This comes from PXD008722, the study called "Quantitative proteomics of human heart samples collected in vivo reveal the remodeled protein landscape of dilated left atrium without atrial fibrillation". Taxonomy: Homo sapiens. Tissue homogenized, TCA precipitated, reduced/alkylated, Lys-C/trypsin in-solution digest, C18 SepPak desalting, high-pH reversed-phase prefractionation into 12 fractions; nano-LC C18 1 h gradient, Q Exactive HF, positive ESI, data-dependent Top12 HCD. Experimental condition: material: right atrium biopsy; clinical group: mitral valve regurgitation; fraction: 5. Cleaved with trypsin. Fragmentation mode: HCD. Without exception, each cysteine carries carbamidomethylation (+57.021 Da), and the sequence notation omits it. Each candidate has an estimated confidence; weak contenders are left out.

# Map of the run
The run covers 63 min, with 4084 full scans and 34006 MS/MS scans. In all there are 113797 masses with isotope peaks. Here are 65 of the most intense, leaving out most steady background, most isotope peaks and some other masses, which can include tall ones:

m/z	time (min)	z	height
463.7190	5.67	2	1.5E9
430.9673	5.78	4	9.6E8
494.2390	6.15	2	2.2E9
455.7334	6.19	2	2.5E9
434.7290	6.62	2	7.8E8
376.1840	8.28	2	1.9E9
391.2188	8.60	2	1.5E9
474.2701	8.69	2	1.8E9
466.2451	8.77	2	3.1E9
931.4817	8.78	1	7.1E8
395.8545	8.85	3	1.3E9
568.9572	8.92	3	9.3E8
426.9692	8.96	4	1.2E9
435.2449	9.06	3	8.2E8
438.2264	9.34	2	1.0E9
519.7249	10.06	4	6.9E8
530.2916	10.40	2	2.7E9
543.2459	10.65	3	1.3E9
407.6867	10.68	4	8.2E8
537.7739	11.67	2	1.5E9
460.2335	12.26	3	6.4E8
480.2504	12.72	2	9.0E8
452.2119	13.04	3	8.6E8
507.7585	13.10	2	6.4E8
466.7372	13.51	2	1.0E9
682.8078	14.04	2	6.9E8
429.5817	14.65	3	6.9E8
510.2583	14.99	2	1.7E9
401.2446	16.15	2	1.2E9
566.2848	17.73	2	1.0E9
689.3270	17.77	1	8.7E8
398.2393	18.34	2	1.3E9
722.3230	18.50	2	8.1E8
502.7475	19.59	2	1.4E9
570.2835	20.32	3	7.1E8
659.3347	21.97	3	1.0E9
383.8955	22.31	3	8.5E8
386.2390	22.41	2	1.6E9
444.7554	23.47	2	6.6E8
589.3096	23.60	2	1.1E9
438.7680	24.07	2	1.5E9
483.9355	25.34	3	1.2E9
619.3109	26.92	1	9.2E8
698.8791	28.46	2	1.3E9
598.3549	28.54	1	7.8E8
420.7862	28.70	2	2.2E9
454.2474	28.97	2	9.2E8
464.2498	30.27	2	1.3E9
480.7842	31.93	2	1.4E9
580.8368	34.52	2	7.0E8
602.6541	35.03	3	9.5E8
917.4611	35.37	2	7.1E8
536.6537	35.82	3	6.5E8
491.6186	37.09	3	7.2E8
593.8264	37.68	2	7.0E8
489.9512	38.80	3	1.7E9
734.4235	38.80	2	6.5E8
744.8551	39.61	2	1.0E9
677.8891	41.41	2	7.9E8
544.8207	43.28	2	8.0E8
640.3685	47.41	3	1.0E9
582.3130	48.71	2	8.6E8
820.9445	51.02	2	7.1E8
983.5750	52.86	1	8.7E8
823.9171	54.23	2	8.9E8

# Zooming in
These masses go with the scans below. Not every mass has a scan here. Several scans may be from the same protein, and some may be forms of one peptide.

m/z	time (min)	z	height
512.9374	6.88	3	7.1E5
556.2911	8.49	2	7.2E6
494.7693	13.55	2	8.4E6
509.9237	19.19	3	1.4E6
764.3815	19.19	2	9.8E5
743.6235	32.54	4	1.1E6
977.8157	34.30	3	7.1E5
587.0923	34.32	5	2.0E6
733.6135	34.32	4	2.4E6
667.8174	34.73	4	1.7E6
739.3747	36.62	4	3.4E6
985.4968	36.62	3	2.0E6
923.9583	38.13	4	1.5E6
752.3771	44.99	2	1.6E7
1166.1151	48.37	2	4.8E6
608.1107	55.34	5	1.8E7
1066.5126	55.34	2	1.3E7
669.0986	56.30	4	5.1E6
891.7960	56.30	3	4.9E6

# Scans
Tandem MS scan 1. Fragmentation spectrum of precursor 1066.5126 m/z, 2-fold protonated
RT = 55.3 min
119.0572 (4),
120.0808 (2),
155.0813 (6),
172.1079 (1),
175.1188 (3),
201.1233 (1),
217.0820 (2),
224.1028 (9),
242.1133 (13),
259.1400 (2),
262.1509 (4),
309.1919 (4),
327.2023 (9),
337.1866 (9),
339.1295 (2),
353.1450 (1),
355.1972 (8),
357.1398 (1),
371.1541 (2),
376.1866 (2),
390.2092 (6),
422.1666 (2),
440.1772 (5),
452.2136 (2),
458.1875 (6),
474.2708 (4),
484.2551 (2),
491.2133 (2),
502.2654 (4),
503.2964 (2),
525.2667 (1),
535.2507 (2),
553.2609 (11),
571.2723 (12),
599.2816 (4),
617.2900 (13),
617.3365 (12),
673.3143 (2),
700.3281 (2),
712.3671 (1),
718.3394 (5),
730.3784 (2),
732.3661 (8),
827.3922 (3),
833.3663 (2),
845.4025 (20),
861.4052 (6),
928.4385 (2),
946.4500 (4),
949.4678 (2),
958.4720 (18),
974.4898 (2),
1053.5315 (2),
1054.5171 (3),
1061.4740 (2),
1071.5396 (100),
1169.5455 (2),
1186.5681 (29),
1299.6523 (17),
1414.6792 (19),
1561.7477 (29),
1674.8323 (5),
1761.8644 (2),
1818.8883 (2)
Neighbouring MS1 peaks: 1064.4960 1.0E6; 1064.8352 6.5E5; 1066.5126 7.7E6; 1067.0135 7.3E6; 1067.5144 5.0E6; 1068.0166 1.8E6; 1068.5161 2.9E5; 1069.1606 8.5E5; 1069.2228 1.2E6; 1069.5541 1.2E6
Peptide call: TDPGSIFDLDPLEDNIQSR (secure, 99%)
From: Nebulette (NEBL, O76041)
Peak annotations:
120.0808  imm. F
155.0813  internal-PG
175.1188  y1
201.1233  internal-SI
217.0820  b2
224.1028  internal-PGS-H2O
242.1133  internal-PGS
262.1509  y2
353.1450  b4-H2O
355.1972  internal-PGSI
357.1398  internal-DPGS
371.1541  b4
376.1866  internal-IFD
390.2092  y3
440.1772  b5-H2O
458.1875  b5
491.2133  internal-FDLD
502.2654  internal-PGSIF
503.2964  y4
553.2609  b6-H2O
571.2723  b6
617.2900  internal-PGSIFD
617.3365  y5
700.3281  b7-H2O
718.3394  b7
732.3661  y6
833.3663  b8
861.4052  y7
928.4385  b9-H2O
946.4500  b9
949.4678  y17-H2O++
958.4720  y17++
974.4898  y8
1053.5315  y9-H2O
1054.5171  y9-NH3
1061.4740  b10
1071.5396  y9
1169.5455  y10-NH3
1186.5681  y10
1299.6523  y11
1414.6792  y12
1561.7477  y13
1674.8323  y14
1761.8644  y15
1818.8883  y16

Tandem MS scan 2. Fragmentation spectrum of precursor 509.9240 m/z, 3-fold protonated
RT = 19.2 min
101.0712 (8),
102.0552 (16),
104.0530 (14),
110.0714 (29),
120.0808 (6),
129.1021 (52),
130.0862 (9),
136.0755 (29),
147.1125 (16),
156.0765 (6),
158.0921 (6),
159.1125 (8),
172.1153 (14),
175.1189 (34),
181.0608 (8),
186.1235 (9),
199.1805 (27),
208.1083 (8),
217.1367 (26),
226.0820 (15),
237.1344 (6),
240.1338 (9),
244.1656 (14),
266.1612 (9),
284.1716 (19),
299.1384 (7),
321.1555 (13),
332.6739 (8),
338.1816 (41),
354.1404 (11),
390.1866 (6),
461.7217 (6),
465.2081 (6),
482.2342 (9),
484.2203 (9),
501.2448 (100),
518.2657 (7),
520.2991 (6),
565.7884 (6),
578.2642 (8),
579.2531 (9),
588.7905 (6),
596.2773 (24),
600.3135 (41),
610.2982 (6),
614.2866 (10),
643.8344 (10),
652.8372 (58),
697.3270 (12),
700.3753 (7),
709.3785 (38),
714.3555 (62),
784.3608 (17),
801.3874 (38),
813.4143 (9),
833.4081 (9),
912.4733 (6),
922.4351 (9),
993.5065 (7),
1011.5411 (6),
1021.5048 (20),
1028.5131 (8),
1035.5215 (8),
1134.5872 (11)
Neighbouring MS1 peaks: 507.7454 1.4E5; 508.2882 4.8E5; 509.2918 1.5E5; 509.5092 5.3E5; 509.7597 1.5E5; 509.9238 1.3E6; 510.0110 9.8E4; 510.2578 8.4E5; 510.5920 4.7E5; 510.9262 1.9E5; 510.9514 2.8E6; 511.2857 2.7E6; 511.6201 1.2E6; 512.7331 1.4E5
Peptide call: ENQKNISNVYYR (secure, 99%)
From: Nebulette (NEBL, O76041)
Peak annotations:
101.0712  imm. Q
102.0552  a1
136.0755  imm. Y
158.0921  y1-NH3
175.1189  y1
226.0820  b2-H2O
321.1555  y2-NH3
338.1816  y2
354.1404  b3-H2O
482.2342  b4-H2O
484.2203  y3-NH3
501.2448  y3
596.2773  b5-H2O
600.3135  y4
614.2866  b5
697.3270  y5-NH3
714.3555  y5
784.3608  y6-NH3
801.3874  y6
1028.5131  y8

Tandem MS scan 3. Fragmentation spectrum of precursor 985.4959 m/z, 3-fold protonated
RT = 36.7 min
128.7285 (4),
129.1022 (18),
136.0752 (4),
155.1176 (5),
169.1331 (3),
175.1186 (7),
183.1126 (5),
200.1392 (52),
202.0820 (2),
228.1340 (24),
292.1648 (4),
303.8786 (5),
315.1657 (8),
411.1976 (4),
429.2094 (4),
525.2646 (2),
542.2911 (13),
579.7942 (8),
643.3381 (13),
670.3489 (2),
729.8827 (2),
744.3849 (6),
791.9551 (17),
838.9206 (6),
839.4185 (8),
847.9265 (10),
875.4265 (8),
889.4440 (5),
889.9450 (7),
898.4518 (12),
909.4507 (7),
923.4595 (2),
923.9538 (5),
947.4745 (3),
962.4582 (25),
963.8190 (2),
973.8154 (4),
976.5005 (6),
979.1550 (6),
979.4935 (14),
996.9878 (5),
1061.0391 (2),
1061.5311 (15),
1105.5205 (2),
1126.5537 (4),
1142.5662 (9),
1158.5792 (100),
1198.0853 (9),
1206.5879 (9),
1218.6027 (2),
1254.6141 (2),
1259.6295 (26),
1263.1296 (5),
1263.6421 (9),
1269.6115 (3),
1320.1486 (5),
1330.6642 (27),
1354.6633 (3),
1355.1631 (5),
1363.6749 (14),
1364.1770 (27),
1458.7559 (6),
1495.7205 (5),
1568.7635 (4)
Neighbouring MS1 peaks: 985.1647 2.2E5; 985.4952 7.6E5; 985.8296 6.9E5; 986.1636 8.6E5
Peptide call: NISNLQYKEQNYKATPVSMTPEIER isolated at M+1 (secure, 99%)
From: Nebulette (NEBL, O76041)
Peak annotations:
136.0752  imm. Y
175.1186  y1
200.1392  a2
202.0820  internal-SN
228.1340  b2
292.1648  internal-YK
315.1657  b3
411.1976  b4-H2O
429.2094  b4
525.2646  b5-NH3
542.2911  b5
579.7942  y10++
643.3381  y5
670.3489  b6
729.8827  y13++
744.3849  y6
838.9206  b14-H2O++
839.4185  b14-NH3++
847.9265  b14++
875.4265  y7
889.4440  b15-H2O++
889.9450  b15-NH3++
898.4518  b15++
909.4507  y23+++
923.4595  y16-H2O++
923.9538  y16-NH3++
962.4582  y8
979.1550  prec-H2O+++
979.4935  prec-NH3+++
996.9878  y17++
1061.0391  y18++
1061.5311  y9
1142.5662  y19++
1158.5792  y10
1198.0853  y20-NH3++
1206.5879  y20++
1218.6027  b10
1254.6141  y21-NH3++
1259.6295  y11
1263.1296  y21++
1263.6421  y21++ iso1
1320.1486  y22++
1330.6642  y12
1354.6633  y23-H2O++
1355.1631  y23-NH3++
1363.6749  y23++
1364.1770  y23++ iso1
1458.7559  y13
1495.7205  b12

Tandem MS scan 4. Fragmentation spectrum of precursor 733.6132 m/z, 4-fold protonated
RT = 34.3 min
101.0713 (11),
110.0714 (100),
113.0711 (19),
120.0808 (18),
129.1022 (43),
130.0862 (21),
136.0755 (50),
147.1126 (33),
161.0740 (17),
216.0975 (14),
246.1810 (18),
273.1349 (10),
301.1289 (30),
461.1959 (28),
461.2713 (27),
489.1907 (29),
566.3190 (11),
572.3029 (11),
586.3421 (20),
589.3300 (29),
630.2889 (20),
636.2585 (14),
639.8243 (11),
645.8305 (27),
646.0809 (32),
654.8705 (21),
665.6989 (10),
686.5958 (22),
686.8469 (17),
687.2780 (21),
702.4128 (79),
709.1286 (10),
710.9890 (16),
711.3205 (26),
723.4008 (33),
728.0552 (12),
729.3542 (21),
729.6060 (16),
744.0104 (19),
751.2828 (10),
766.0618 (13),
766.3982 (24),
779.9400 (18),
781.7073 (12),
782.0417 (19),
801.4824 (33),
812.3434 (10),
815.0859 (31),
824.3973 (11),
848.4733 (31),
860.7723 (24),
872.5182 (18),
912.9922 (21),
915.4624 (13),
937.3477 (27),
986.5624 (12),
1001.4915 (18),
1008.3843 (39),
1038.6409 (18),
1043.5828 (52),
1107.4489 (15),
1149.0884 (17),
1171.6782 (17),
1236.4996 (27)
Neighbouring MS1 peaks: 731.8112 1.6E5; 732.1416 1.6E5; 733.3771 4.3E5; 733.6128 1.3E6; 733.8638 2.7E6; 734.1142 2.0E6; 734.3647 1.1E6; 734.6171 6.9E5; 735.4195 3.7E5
Peptide call: GMYHFDADAVEHLHHKGNAVLQSQVK (secure, 99%)
From: Nebulette (NEBL, O76041)
Peak annotations:
101.0713  imm. Q
110.0714  imm. H
120.0808  imm. F
129.1022  y1-H2O
130.0862  y1-NH3
136.0755  imm. Y
147.1126  y1
161.0740  a2
216.0975  internal-QS
246.1810  y2
273.1349  internal-YH-CO
301.1289  internal-YH
461.1959  a4
461.2713  y4
489.1907  b4
572.3029  y5-NH3
586.3421  y11++
589.3300  y5
630.2889  b16+++
636.2585  b5
645.8305  y23++++
646.0809  y23++++ iso1
654.8705  y12++
665.6989  y18+++
686.5958  y24++++
686.8469  y24++++ iso1
687.2780  b12++
702.4128  y6
710.9890  b19+++
711.3205  b19+++ iso1
723.4008  y13++
729.3542  prec-NH3++++
729.6060  prec-NH3++++ iso1
744.0104  b20+++
751.2828  b6
766.0618  y21+++
766.3982  y21+++ iso1
779.9400  y14++
781.7073  b21+++
782.0417  b21+++ iso1
801.4824  y7
815.0859  y22+++
824.3973  b22+++
848.4733  y15++
860.7723  y23+++
872.5182  y8
912.9922  y16++
937.3477  b8
986.5624  y9
1008.3843  b9
1043.5828  y10
1107.4489  b10
1171.6782  y11
1236.4996  b11

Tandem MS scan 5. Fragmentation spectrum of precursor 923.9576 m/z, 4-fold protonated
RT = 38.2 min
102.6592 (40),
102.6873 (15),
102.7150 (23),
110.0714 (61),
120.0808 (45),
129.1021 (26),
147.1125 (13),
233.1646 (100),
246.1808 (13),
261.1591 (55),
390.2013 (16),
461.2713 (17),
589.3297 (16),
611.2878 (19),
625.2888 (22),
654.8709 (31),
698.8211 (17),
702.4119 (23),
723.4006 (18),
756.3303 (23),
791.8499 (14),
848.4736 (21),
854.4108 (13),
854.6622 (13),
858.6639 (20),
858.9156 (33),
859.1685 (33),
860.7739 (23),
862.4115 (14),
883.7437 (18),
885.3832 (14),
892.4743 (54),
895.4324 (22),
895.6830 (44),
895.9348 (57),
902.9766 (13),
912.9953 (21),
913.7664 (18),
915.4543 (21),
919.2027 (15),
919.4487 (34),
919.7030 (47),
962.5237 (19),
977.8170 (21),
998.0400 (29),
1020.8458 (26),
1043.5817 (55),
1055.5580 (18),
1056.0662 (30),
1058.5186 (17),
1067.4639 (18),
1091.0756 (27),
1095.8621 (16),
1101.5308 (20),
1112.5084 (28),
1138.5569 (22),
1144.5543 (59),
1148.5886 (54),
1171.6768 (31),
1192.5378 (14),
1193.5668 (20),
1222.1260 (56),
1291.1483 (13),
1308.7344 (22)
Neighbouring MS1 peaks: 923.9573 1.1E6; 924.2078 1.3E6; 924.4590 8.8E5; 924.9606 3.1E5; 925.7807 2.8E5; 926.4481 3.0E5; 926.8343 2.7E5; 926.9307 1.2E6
Peptide call: LFEENKGMYHFDADAVEHLHHKGNAVLQSQVK isolated at M+1 (secure, 99%)
From: Nebulette (NEBL, O76041)
Peak annotations:
110.0714  imm. H
120.0808  imm. F
129.1021  y1-H2O
147.1125  y1
233.1646  a2
246.1808  y2
261.1591  b2
390.2013  b3
461.2713  y4
589.3297  y5
625.2888  b10++
654.8709  y12++
698.8211  b11++
702.4119  y6
723.4006  y13++
756.3303  b12++
791.8499  b13++
848.4736  y15++
858.6639  y30++++
858.9156  y30++++ iso1
859.1685  y30++++ iso2
860.7739  y23+++
883.7437  b22+++
895.4324  y31++++
895.6830  y31++++ iso1
895.9348  y31++++ iso2
912.9953  y16++
919.2027  prec-H2O++++
919.4487  prec-NH3++++
919.7030  prec-NH3++++ iso1
962.5237  y17++
977.8170  y26+++
998.0400  y18++
1043.5817  y10
1055.5580  y19++
1056.0662  y19++ iso1
1058.5186  y28+++
1067.4639  b18++
1091.0756  y20++
1101.5308  y29+++
1112.5084  b9
1144.5543  y30+++
1148.5886  y21++
1171.6768  y11
1192.5378  b20++
1193.5668  y31+++
1222.1260  y22++
1308.7344  y12

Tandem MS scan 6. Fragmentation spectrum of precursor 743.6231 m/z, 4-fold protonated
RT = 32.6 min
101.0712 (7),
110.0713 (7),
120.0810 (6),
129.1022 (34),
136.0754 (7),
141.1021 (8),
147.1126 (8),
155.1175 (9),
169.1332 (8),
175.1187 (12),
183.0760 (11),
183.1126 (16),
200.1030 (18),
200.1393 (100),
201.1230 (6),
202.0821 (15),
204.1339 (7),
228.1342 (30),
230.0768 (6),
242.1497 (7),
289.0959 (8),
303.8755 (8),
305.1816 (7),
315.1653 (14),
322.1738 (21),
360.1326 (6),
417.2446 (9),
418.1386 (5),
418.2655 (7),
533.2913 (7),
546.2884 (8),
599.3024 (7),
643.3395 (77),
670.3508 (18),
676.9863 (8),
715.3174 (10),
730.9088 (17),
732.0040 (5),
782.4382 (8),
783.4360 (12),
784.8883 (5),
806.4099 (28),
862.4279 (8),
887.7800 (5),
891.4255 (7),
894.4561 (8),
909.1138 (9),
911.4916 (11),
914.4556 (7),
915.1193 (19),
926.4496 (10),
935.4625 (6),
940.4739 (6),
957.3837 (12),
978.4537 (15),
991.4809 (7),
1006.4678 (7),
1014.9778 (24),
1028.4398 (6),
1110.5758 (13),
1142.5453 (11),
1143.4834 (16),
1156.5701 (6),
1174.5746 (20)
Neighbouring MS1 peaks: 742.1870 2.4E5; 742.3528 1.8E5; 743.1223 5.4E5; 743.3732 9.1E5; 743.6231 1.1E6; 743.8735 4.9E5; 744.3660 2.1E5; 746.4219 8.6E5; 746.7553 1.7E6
Peptide call: NISNLQYKEQNYKATPVSM[Oxidation]TPEIER isolated at M+2 (probable, 90%)
From: Nebulette (NEBL, O76041)
Peak annotations:
101.0712  imm. Q
136.0754  imm. Y
175.1187  y1
183.1126  internal-IS-H2O
200.1393  a2
201.1230  internal-IS
202.0821  internal-SN
228.1342  b2
242.1497  internal-LQ
315.1653  b3
322.1738  y5++
417.2446  y3
546.2884  y4
599.3024  b15+++
643.3395  y5
670.3508  b6
891.4255  y7
914.4556  y8-CH4SO
978.4537  y8
1110.5758  y10-CH4SO
1156.5701  y10-H2O
1174.5746  y10

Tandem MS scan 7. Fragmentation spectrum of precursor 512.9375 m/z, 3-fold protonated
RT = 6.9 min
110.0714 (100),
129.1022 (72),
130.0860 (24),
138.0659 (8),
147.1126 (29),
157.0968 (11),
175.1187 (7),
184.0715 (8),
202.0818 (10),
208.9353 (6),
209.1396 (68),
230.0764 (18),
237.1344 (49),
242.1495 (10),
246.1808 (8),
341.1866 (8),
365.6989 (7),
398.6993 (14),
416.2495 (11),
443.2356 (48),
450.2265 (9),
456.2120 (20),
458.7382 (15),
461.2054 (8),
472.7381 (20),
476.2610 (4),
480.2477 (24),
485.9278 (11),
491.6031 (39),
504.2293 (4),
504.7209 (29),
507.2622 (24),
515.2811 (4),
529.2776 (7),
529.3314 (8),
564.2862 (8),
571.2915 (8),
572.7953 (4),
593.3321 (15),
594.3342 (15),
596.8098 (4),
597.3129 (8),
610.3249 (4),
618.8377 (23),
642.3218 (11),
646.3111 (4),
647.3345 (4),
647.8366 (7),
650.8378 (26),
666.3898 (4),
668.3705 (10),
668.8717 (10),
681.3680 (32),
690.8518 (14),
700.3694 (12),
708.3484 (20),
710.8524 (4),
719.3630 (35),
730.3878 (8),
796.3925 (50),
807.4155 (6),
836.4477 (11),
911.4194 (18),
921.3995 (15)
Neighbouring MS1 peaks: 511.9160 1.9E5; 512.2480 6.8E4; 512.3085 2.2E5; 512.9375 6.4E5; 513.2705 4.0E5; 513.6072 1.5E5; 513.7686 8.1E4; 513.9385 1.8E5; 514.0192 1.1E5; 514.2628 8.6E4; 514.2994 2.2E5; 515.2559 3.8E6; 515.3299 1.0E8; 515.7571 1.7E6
Peptide call: HVKEAQNHISM[Oxidation]VK (secure, 99%)
From: Nebulette (NEBL, O76041)
Peak annotations:
110.0714  imm. H
129.1022  y1-H2O
130.0860  y1-NH3
147.1126  y1
209.1396  a2
237.1344  b2
246.1808  y2
365.6989  y6++
416.2495  y4-CH4SO
472.7381  b8++
476.2610  b4-H2O
480.2477  y4
491.6031  prec-CH4SO+++
507.2622  prec-NH3+++
529.2776  b9++
529.3314  y5-CH4SO
564.2862  b10-NH3++
572.7953  b10++
593.3321  y5
618.8377  y11-CH4SO++
642.3218  y11-NH3++
646.3111  b11++
650.8378  y11++
666.3898  y6-CH4SO
668.3705  y12-CH4SO++
668.8717  y12-CH4SO++ iso1
700.3694  y12++
730.3878  y6
807.4155  b7

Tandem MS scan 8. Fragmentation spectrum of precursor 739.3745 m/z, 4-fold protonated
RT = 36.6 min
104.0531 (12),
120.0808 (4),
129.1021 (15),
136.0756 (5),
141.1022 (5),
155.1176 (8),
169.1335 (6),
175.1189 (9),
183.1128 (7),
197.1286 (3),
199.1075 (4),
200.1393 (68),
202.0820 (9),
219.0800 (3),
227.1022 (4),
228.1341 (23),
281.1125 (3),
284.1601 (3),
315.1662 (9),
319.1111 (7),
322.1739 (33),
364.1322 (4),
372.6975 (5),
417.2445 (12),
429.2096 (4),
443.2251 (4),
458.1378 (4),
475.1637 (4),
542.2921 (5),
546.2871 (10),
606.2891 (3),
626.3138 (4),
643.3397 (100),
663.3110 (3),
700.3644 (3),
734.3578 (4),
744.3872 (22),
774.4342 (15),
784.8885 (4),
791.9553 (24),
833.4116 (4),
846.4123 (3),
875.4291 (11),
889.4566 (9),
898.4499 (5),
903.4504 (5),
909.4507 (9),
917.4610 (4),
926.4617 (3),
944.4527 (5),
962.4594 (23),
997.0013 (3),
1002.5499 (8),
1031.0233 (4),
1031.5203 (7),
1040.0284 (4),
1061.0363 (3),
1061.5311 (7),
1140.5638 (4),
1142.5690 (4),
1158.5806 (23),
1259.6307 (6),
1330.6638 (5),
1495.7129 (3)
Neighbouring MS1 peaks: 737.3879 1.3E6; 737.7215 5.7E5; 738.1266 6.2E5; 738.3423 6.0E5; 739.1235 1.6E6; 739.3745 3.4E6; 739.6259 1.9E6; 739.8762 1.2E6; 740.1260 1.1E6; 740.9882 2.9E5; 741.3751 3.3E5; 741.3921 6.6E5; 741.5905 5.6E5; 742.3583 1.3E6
Peptide call: NISNLQYKEQNYKATPVSMTPEIER isolated at M+1 (secure, 99%)
From: Nebulette (NEBL, O76041)
Peak annotations:
104.0531  imm. M
136.0756  imm. Y
169.1335  internal-PV-CO
175.1189  y1
197.1286  internal-PV
199.1075  internal-TP
200.1393  a2
202.0820  internal-SN
219.0800  internal-SM
227.1022  internal-PE
228.1341  b2
284.1601  internal-PVS
315.1662  b3
322.1739  y5++
372.6975  y6++
417.2445  y3
429.2096  b4
443.2251  internal-SNLQ
542.2921  b5
546.2871  y4
626.3138  y5-NH3
643.3397  y5
744.3872  y6
833.4116  b7
846.4123  b22+++
875.4291  y7
898.4499  b15++
909.4507  y23+++
944.4527  y8-H2O
962.4594  y8
1031.0233  b18-H2O++
1031.5203  b18-NH3++
1040.0284  b18++
1061.0363  y18++
1061.5311  y9
1140.5638  y10-H2O
1142.5690  y19++
1158.5806  y10
1259.6307  y11
1330.6638  y12
1495.7129  b12

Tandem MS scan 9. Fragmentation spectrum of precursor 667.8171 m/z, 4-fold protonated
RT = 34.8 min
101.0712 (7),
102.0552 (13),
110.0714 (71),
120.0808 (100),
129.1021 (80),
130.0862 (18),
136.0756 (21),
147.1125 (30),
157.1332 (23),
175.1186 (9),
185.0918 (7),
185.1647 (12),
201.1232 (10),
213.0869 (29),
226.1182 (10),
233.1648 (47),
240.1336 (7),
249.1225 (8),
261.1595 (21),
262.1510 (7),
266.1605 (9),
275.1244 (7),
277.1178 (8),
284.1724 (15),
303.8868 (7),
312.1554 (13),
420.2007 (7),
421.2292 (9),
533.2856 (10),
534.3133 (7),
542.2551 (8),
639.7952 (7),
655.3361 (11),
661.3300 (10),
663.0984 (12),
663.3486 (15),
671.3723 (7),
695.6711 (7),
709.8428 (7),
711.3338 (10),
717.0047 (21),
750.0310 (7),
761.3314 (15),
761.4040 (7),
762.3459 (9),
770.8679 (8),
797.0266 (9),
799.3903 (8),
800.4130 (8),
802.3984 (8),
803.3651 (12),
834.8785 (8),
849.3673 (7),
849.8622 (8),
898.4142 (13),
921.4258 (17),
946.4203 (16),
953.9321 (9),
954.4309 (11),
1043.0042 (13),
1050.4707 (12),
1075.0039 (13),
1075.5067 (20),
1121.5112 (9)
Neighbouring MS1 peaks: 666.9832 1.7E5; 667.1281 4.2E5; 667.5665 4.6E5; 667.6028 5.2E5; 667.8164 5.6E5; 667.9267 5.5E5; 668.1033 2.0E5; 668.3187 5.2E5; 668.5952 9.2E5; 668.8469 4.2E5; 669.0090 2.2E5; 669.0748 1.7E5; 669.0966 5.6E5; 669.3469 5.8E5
Peptide call: LFEENKGMYHFDADAVEHLHHK isolated at M+1 (secure, 99%)
From: Nebulette (NEBL, O76041)
Peak annotations:
102.0552  imm. E
110.0714  imm. H
120.0808  imm. F
129.1021  y1-H2O
130.0862  y1-NH3
136.0756  imm. Y
147.1125  y1
233.1648  a2
249.1225  internal-FE-CO
261.1595  b2
266.1605  y2-H2O
275.1244  internal-HH
277.1178  internal-FE
284.1724  y2
421.2292  y3
534.3133  y4
671.3723  y5
709.8428  y12++
717.0047  y18+++
800.4130  y6
849.3673  b14++
849.8622  b14++ iso1
953.9321  y16++
954.4309  y16++ iso1
1075.0039  y18++
1075.5067  y18++ iso1

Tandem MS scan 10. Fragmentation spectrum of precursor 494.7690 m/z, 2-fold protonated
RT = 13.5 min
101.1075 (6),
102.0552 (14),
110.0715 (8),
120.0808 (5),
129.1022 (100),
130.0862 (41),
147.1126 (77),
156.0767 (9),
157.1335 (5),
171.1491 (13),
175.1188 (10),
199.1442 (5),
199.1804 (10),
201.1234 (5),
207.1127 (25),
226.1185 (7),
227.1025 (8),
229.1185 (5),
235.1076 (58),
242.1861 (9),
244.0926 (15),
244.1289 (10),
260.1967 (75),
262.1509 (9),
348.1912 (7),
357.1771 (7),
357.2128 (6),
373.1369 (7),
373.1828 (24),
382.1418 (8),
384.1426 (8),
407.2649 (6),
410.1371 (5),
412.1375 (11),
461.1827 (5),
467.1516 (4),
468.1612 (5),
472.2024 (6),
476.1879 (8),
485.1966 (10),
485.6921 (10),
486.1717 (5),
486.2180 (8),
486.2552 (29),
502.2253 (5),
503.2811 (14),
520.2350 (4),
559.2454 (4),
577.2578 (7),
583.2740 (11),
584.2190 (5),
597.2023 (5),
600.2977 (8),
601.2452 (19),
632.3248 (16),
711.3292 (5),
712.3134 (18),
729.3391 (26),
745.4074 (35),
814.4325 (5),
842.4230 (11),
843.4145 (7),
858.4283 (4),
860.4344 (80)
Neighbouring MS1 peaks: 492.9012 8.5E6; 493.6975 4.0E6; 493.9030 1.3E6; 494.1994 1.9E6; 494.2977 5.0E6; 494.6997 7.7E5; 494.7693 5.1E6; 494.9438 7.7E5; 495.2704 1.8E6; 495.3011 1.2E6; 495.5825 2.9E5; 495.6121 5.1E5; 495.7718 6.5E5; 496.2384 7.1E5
Peptide call: KDLENEIK (secure, 99%)
From: Nebulette (NEBL, O76041)
Peak annotations:
101.1075  a1
102.0552  imm. E
129.1022  y1-H2O
130.0862  y1-NH3
147.1126  y1
201.1234  internal-DL-CO
226.1185  b2-H2O
227.1025  b2-NH3
229.1185  internal-DL
242.1861  y2-H2O
244.0926  internal-EN
244.1289  b2
260.1967  y2
357.1771  internal-LEN
357.2128  b3
373.1369  internal-ENE
472.2024  internal-DLEN
486.2180  internal-LENE
486.2552  b4
503.2811  y4
583.2740  b5-NH3
600.2977  b5
632.3248  y5
711.3292  b6-H2O
712.3134  b6-NH3
729.3391  b6
745.4074  y6
814.4325  a7
842.4230  b7
843.4145  y7-NH3
860.4344  y7

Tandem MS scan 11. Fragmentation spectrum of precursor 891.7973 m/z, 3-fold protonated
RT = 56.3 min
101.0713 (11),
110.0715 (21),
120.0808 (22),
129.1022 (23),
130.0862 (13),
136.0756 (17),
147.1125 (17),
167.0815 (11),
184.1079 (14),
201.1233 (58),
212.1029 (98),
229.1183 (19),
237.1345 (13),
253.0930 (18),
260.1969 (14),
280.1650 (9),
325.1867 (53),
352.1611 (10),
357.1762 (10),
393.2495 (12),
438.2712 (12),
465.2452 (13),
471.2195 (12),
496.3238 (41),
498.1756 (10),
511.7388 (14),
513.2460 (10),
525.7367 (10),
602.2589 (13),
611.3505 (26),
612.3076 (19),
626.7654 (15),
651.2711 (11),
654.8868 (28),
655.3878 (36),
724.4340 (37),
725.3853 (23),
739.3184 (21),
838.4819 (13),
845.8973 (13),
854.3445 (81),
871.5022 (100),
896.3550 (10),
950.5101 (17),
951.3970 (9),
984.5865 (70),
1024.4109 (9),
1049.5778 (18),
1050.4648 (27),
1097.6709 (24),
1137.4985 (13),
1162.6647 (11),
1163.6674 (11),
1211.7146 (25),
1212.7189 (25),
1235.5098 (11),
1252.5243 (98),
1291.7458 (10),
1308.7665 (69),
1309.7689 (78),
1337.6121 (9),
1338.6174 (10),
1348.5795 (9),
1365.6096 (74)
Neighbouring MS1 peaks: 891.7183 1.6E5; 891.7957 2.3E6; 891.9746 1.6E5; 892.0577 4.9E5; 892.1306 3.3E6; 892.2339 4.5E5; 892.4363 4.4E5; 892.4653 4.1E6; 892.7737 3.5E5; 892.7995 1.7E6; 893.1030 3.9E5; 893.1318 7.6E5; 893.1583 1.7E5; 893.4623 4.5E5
Peptide call: DIQNMHDPVSDLPNLLFLDHVLK (secure, 99%)
From: Nebulette (NEBL, O76041)
Peak annotations:
101.0713  imm. Q
110.0715  imm. H
120.0808  imm. F
129.1022  y1-H2O
130.0862  y1-NH3
147.1125  y1
184.1079  internal-PN-CO
201.1233  a2
212.1029  internal-PN
229.1183  b2
237.1345  internal-HV
253.0930  internal-HD
260.1969  y2
325.1867  internal-LPN
352.1611  internal-DHV
357.1762  b3
438.2712  internal-LPNL
465.2452  internal-LDHV
471.2195  b4
496.3238  y4
498.1756  internal-NMHD
513.2460  internal-FLDH
525.7367  b9++
602.2589  b5
611.3505  y5
626.7654  b11++
654.8868  y11++
655.3878  y11++ iso1
724.4340  y6
739.3184  b6
854.3445  b7
871.5022  y7
951.3970  b8
984.5865  y8
1050.4648  b9
1097.6709  y9
1137.4985  b10
1211.7146  y10
1212.7189  y10 iso1
1252.5243  b11
1291.7458  y11-NH3
1308.7665  y11
1309.7689  y11 iso1
1337.6121  a12
1338.6174  a12 iso1
1348.5795  b12-NH3
1365.6096  b12

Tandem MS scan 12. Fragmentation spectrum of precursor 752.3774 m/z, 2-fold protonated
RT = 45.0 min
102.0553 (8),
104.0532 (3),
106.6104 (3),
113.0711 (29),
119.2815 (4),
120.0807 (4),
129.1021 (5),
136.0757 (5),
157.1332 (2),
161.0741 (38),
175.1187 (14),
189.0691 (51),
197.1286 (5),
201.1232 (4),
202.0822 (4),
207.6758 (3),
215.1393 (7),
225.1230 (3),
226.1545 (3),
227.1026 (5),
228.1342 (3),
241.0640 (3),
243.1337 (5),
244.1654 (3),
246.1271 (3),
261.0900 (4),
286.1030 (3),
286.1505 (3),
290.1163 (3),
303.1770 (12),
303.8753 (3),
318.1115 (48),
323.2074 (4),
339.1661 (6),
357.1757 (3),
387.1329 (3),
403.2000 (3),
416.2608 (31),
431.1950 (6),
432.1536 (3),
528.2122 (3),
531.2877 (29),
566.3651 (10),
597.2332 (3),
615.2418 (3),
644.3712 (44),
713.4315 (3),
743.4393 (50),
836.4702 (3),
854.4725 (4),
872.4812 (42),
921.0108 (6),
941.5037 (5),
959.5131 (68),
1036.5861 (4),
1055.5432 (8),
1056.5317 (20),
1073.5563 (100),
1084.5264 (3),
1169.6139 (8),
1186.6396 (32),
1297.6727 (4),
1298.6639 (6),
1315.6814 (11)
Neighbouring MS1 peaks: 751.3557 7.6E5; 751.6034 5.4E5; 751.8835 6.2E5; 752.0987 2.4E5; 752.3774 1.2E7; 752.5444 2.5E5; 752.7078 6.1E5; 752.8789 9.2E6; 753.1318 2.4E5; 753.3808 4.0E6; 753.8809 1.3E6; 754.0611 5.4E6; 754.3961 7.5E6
Peptide call: GMELNSEVLDIQR (secure, 99%)
From: Nebulette (NEBL, O76041)
Peak annotations:
102.0553  imm. E
104.0532  imm. M
161.0741  a2
175.1187  y1
189.0691  b2
202.0822  internal-NS
215.1393  internal-EL-CO
225.1230  internal-EL-H2O
228.1342  internal-LN
243.1337  internal-EL
261.0900  internal-ME
286.1505  y2-NH3
290.1163  a3
303.1770  y2
318.1115  b3
339.1661  internal-ELN-H2O
357.1757  internal-ELN
403.2000  a4
416.2608  y3
431.1950  b4
528.2122  b5-NH3
531.2877  y4
615.2418  b6-NH3
644.3712  y5
743.4393  y6
854.4725  y7-H2O
872.4812  y7
941.5037  y8-H2O
959.5131  y8
1055.5432  y9-H2O
1056.5317  y9-NH3
1073.5563  y9
1169.6139  y10-NH3
1186.6396  y10
1297.6727  y11-H2O
1298.6639  y11-NH3
1315.6814  y11

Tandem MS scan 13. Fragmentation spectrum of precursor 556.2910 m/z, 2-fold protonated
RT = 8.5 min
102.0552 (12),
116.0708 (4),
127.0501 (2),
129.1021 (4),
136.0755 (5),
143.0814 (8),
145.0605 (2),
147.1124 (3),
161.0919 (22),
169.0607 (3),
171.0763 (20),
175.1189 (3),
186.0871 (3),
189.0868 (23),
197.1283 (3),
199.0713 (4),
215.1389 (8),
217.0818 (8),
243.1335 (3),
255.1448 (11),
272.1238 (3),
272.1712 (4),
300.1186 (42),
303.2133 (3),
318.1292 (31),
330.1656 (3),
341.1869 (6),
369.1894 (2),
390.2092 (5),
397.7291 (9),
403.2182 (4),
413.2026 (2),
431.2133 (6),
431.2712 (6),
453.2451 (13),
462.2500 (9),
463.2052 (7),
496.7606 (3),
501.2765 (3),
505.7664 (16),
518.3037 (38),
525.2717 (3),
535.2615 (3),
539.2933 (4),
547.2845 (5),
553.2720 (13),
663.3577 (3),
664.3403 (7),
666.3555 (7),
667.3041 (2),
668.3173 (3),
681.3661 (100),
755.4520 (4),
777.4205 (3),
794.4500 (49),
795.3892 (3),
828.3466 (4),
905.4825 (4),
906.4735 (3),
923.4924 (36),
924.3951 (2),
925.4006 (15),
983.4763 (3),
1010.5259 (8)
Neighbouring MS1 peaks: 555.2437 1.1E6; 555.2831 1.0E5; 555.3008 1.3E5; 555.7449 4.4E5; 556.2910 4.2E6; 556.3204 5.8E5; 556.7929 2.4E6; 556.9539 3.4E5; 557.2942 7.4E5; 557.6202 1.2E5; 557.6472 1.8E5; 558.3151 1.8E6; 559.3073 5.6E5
Peptide call: TSEIYSQRK (secure, 99%)
From: Nebulette (NEBL, O76041)
Peak annotations:
102.0552  imm. E
129.1021  y1-H2O
136.0755  imm. Y
147.1124  y1
161.0919  a2
171.0763  b2-H2O
189.0868  b2
199.0713  internal-SE-H2O
215.1389  internal-EI-CO
217.0818  internal-SE
243.1335  internal-EI
300.1186  b3-H2O
303.2133  y2
318.1292  b3
330.1656  internal-SEI
341.1869  y5++
397.7291  y6++
403.2182  a4
413.2026  b4-H2O
431.2133  b4
431.2712  y3
453.2451  y7-H2O++
462.2500  y7++
496.7606  y8-H2O++
501.2765  y4-NH3
505.7664  y8++
518.3037  y4
535.2615  internal-YSQR
547.2845  prec-H2O++
663.3577  y5-H2O
664.3403  y5-NH3
681.3661  y5
777.4205  y6-NH3
794.4500  y6
905.4825  y7-H2O
906.4735  y7-NH3
923.4924  y7
1010.5259  y8

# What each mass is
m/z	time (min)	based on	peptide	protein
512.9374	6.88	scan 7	HVKEAQNHISM[Oxidation]VK	NEBL
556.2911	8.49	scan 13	TSEIYSQRK	NEBL
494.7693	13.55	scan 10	KDLENEIK	NEBL
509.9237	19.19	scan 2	ENQKNISNVYYR	NEBL
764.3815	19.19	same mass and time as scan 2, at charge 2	ENQKNISNVYYR	NEBL
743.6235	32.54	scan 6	NISNLQYKEQNYKATPVSM[Oxidation]TPEIER isolated at M+2	NEBL
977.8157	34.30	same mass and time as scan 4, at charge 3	GMYHFDADAVEHLHHKGNAVLQSQVK	NEBL
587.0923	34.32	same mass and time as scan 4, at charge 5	GMYHFDADAVEHLHHKGNAVLQSQVK	NEBL
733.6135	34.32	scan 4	GMYHFDADAVEHLHHKGNAVLQSQVK	NEBL
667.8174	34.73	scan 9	LFEENKGMYHFDADAVEHLHHK isolated at M+1	NEBL
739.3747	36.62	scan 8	NISNLQYKEQNYKATPVSMTPEIER isolated at M+1	NEBL
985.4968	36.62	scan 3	NISNLQYKEQNYKATPVSMTPEIER isolated at M+1	NEBL
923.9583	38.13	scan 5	LFEENKGMYHFDADAVEHLHHKGNAVLQSQVK isolated at M+1	NEBL
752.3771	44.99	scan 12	GMELNSEVLDIQR	NEBL
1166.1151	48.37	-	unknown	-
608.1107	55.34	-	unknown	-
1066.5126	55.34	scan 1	TDPGSIFDLDPLEDNIQSR	NEBL
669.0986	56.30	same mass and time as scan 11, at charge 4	DIQNMHDPVSDLPNLLFLDHVLK	NEBL
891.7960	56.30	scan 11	DIQNMHDPVSDLPNLLFLDHVLK	NEBL

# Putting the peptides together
- Scans 1, 2, 3, 4, 5, 6, 7, 8, 9, 10, 11, 12 and 13: 11 peptides of Nebulette (NEBL, O76041). These scans cover residues 272-294, 307-338, 414-421, 424-436, 551-559, 651-675, 709-720, 772-784 and 846-864 of its 1014 residues.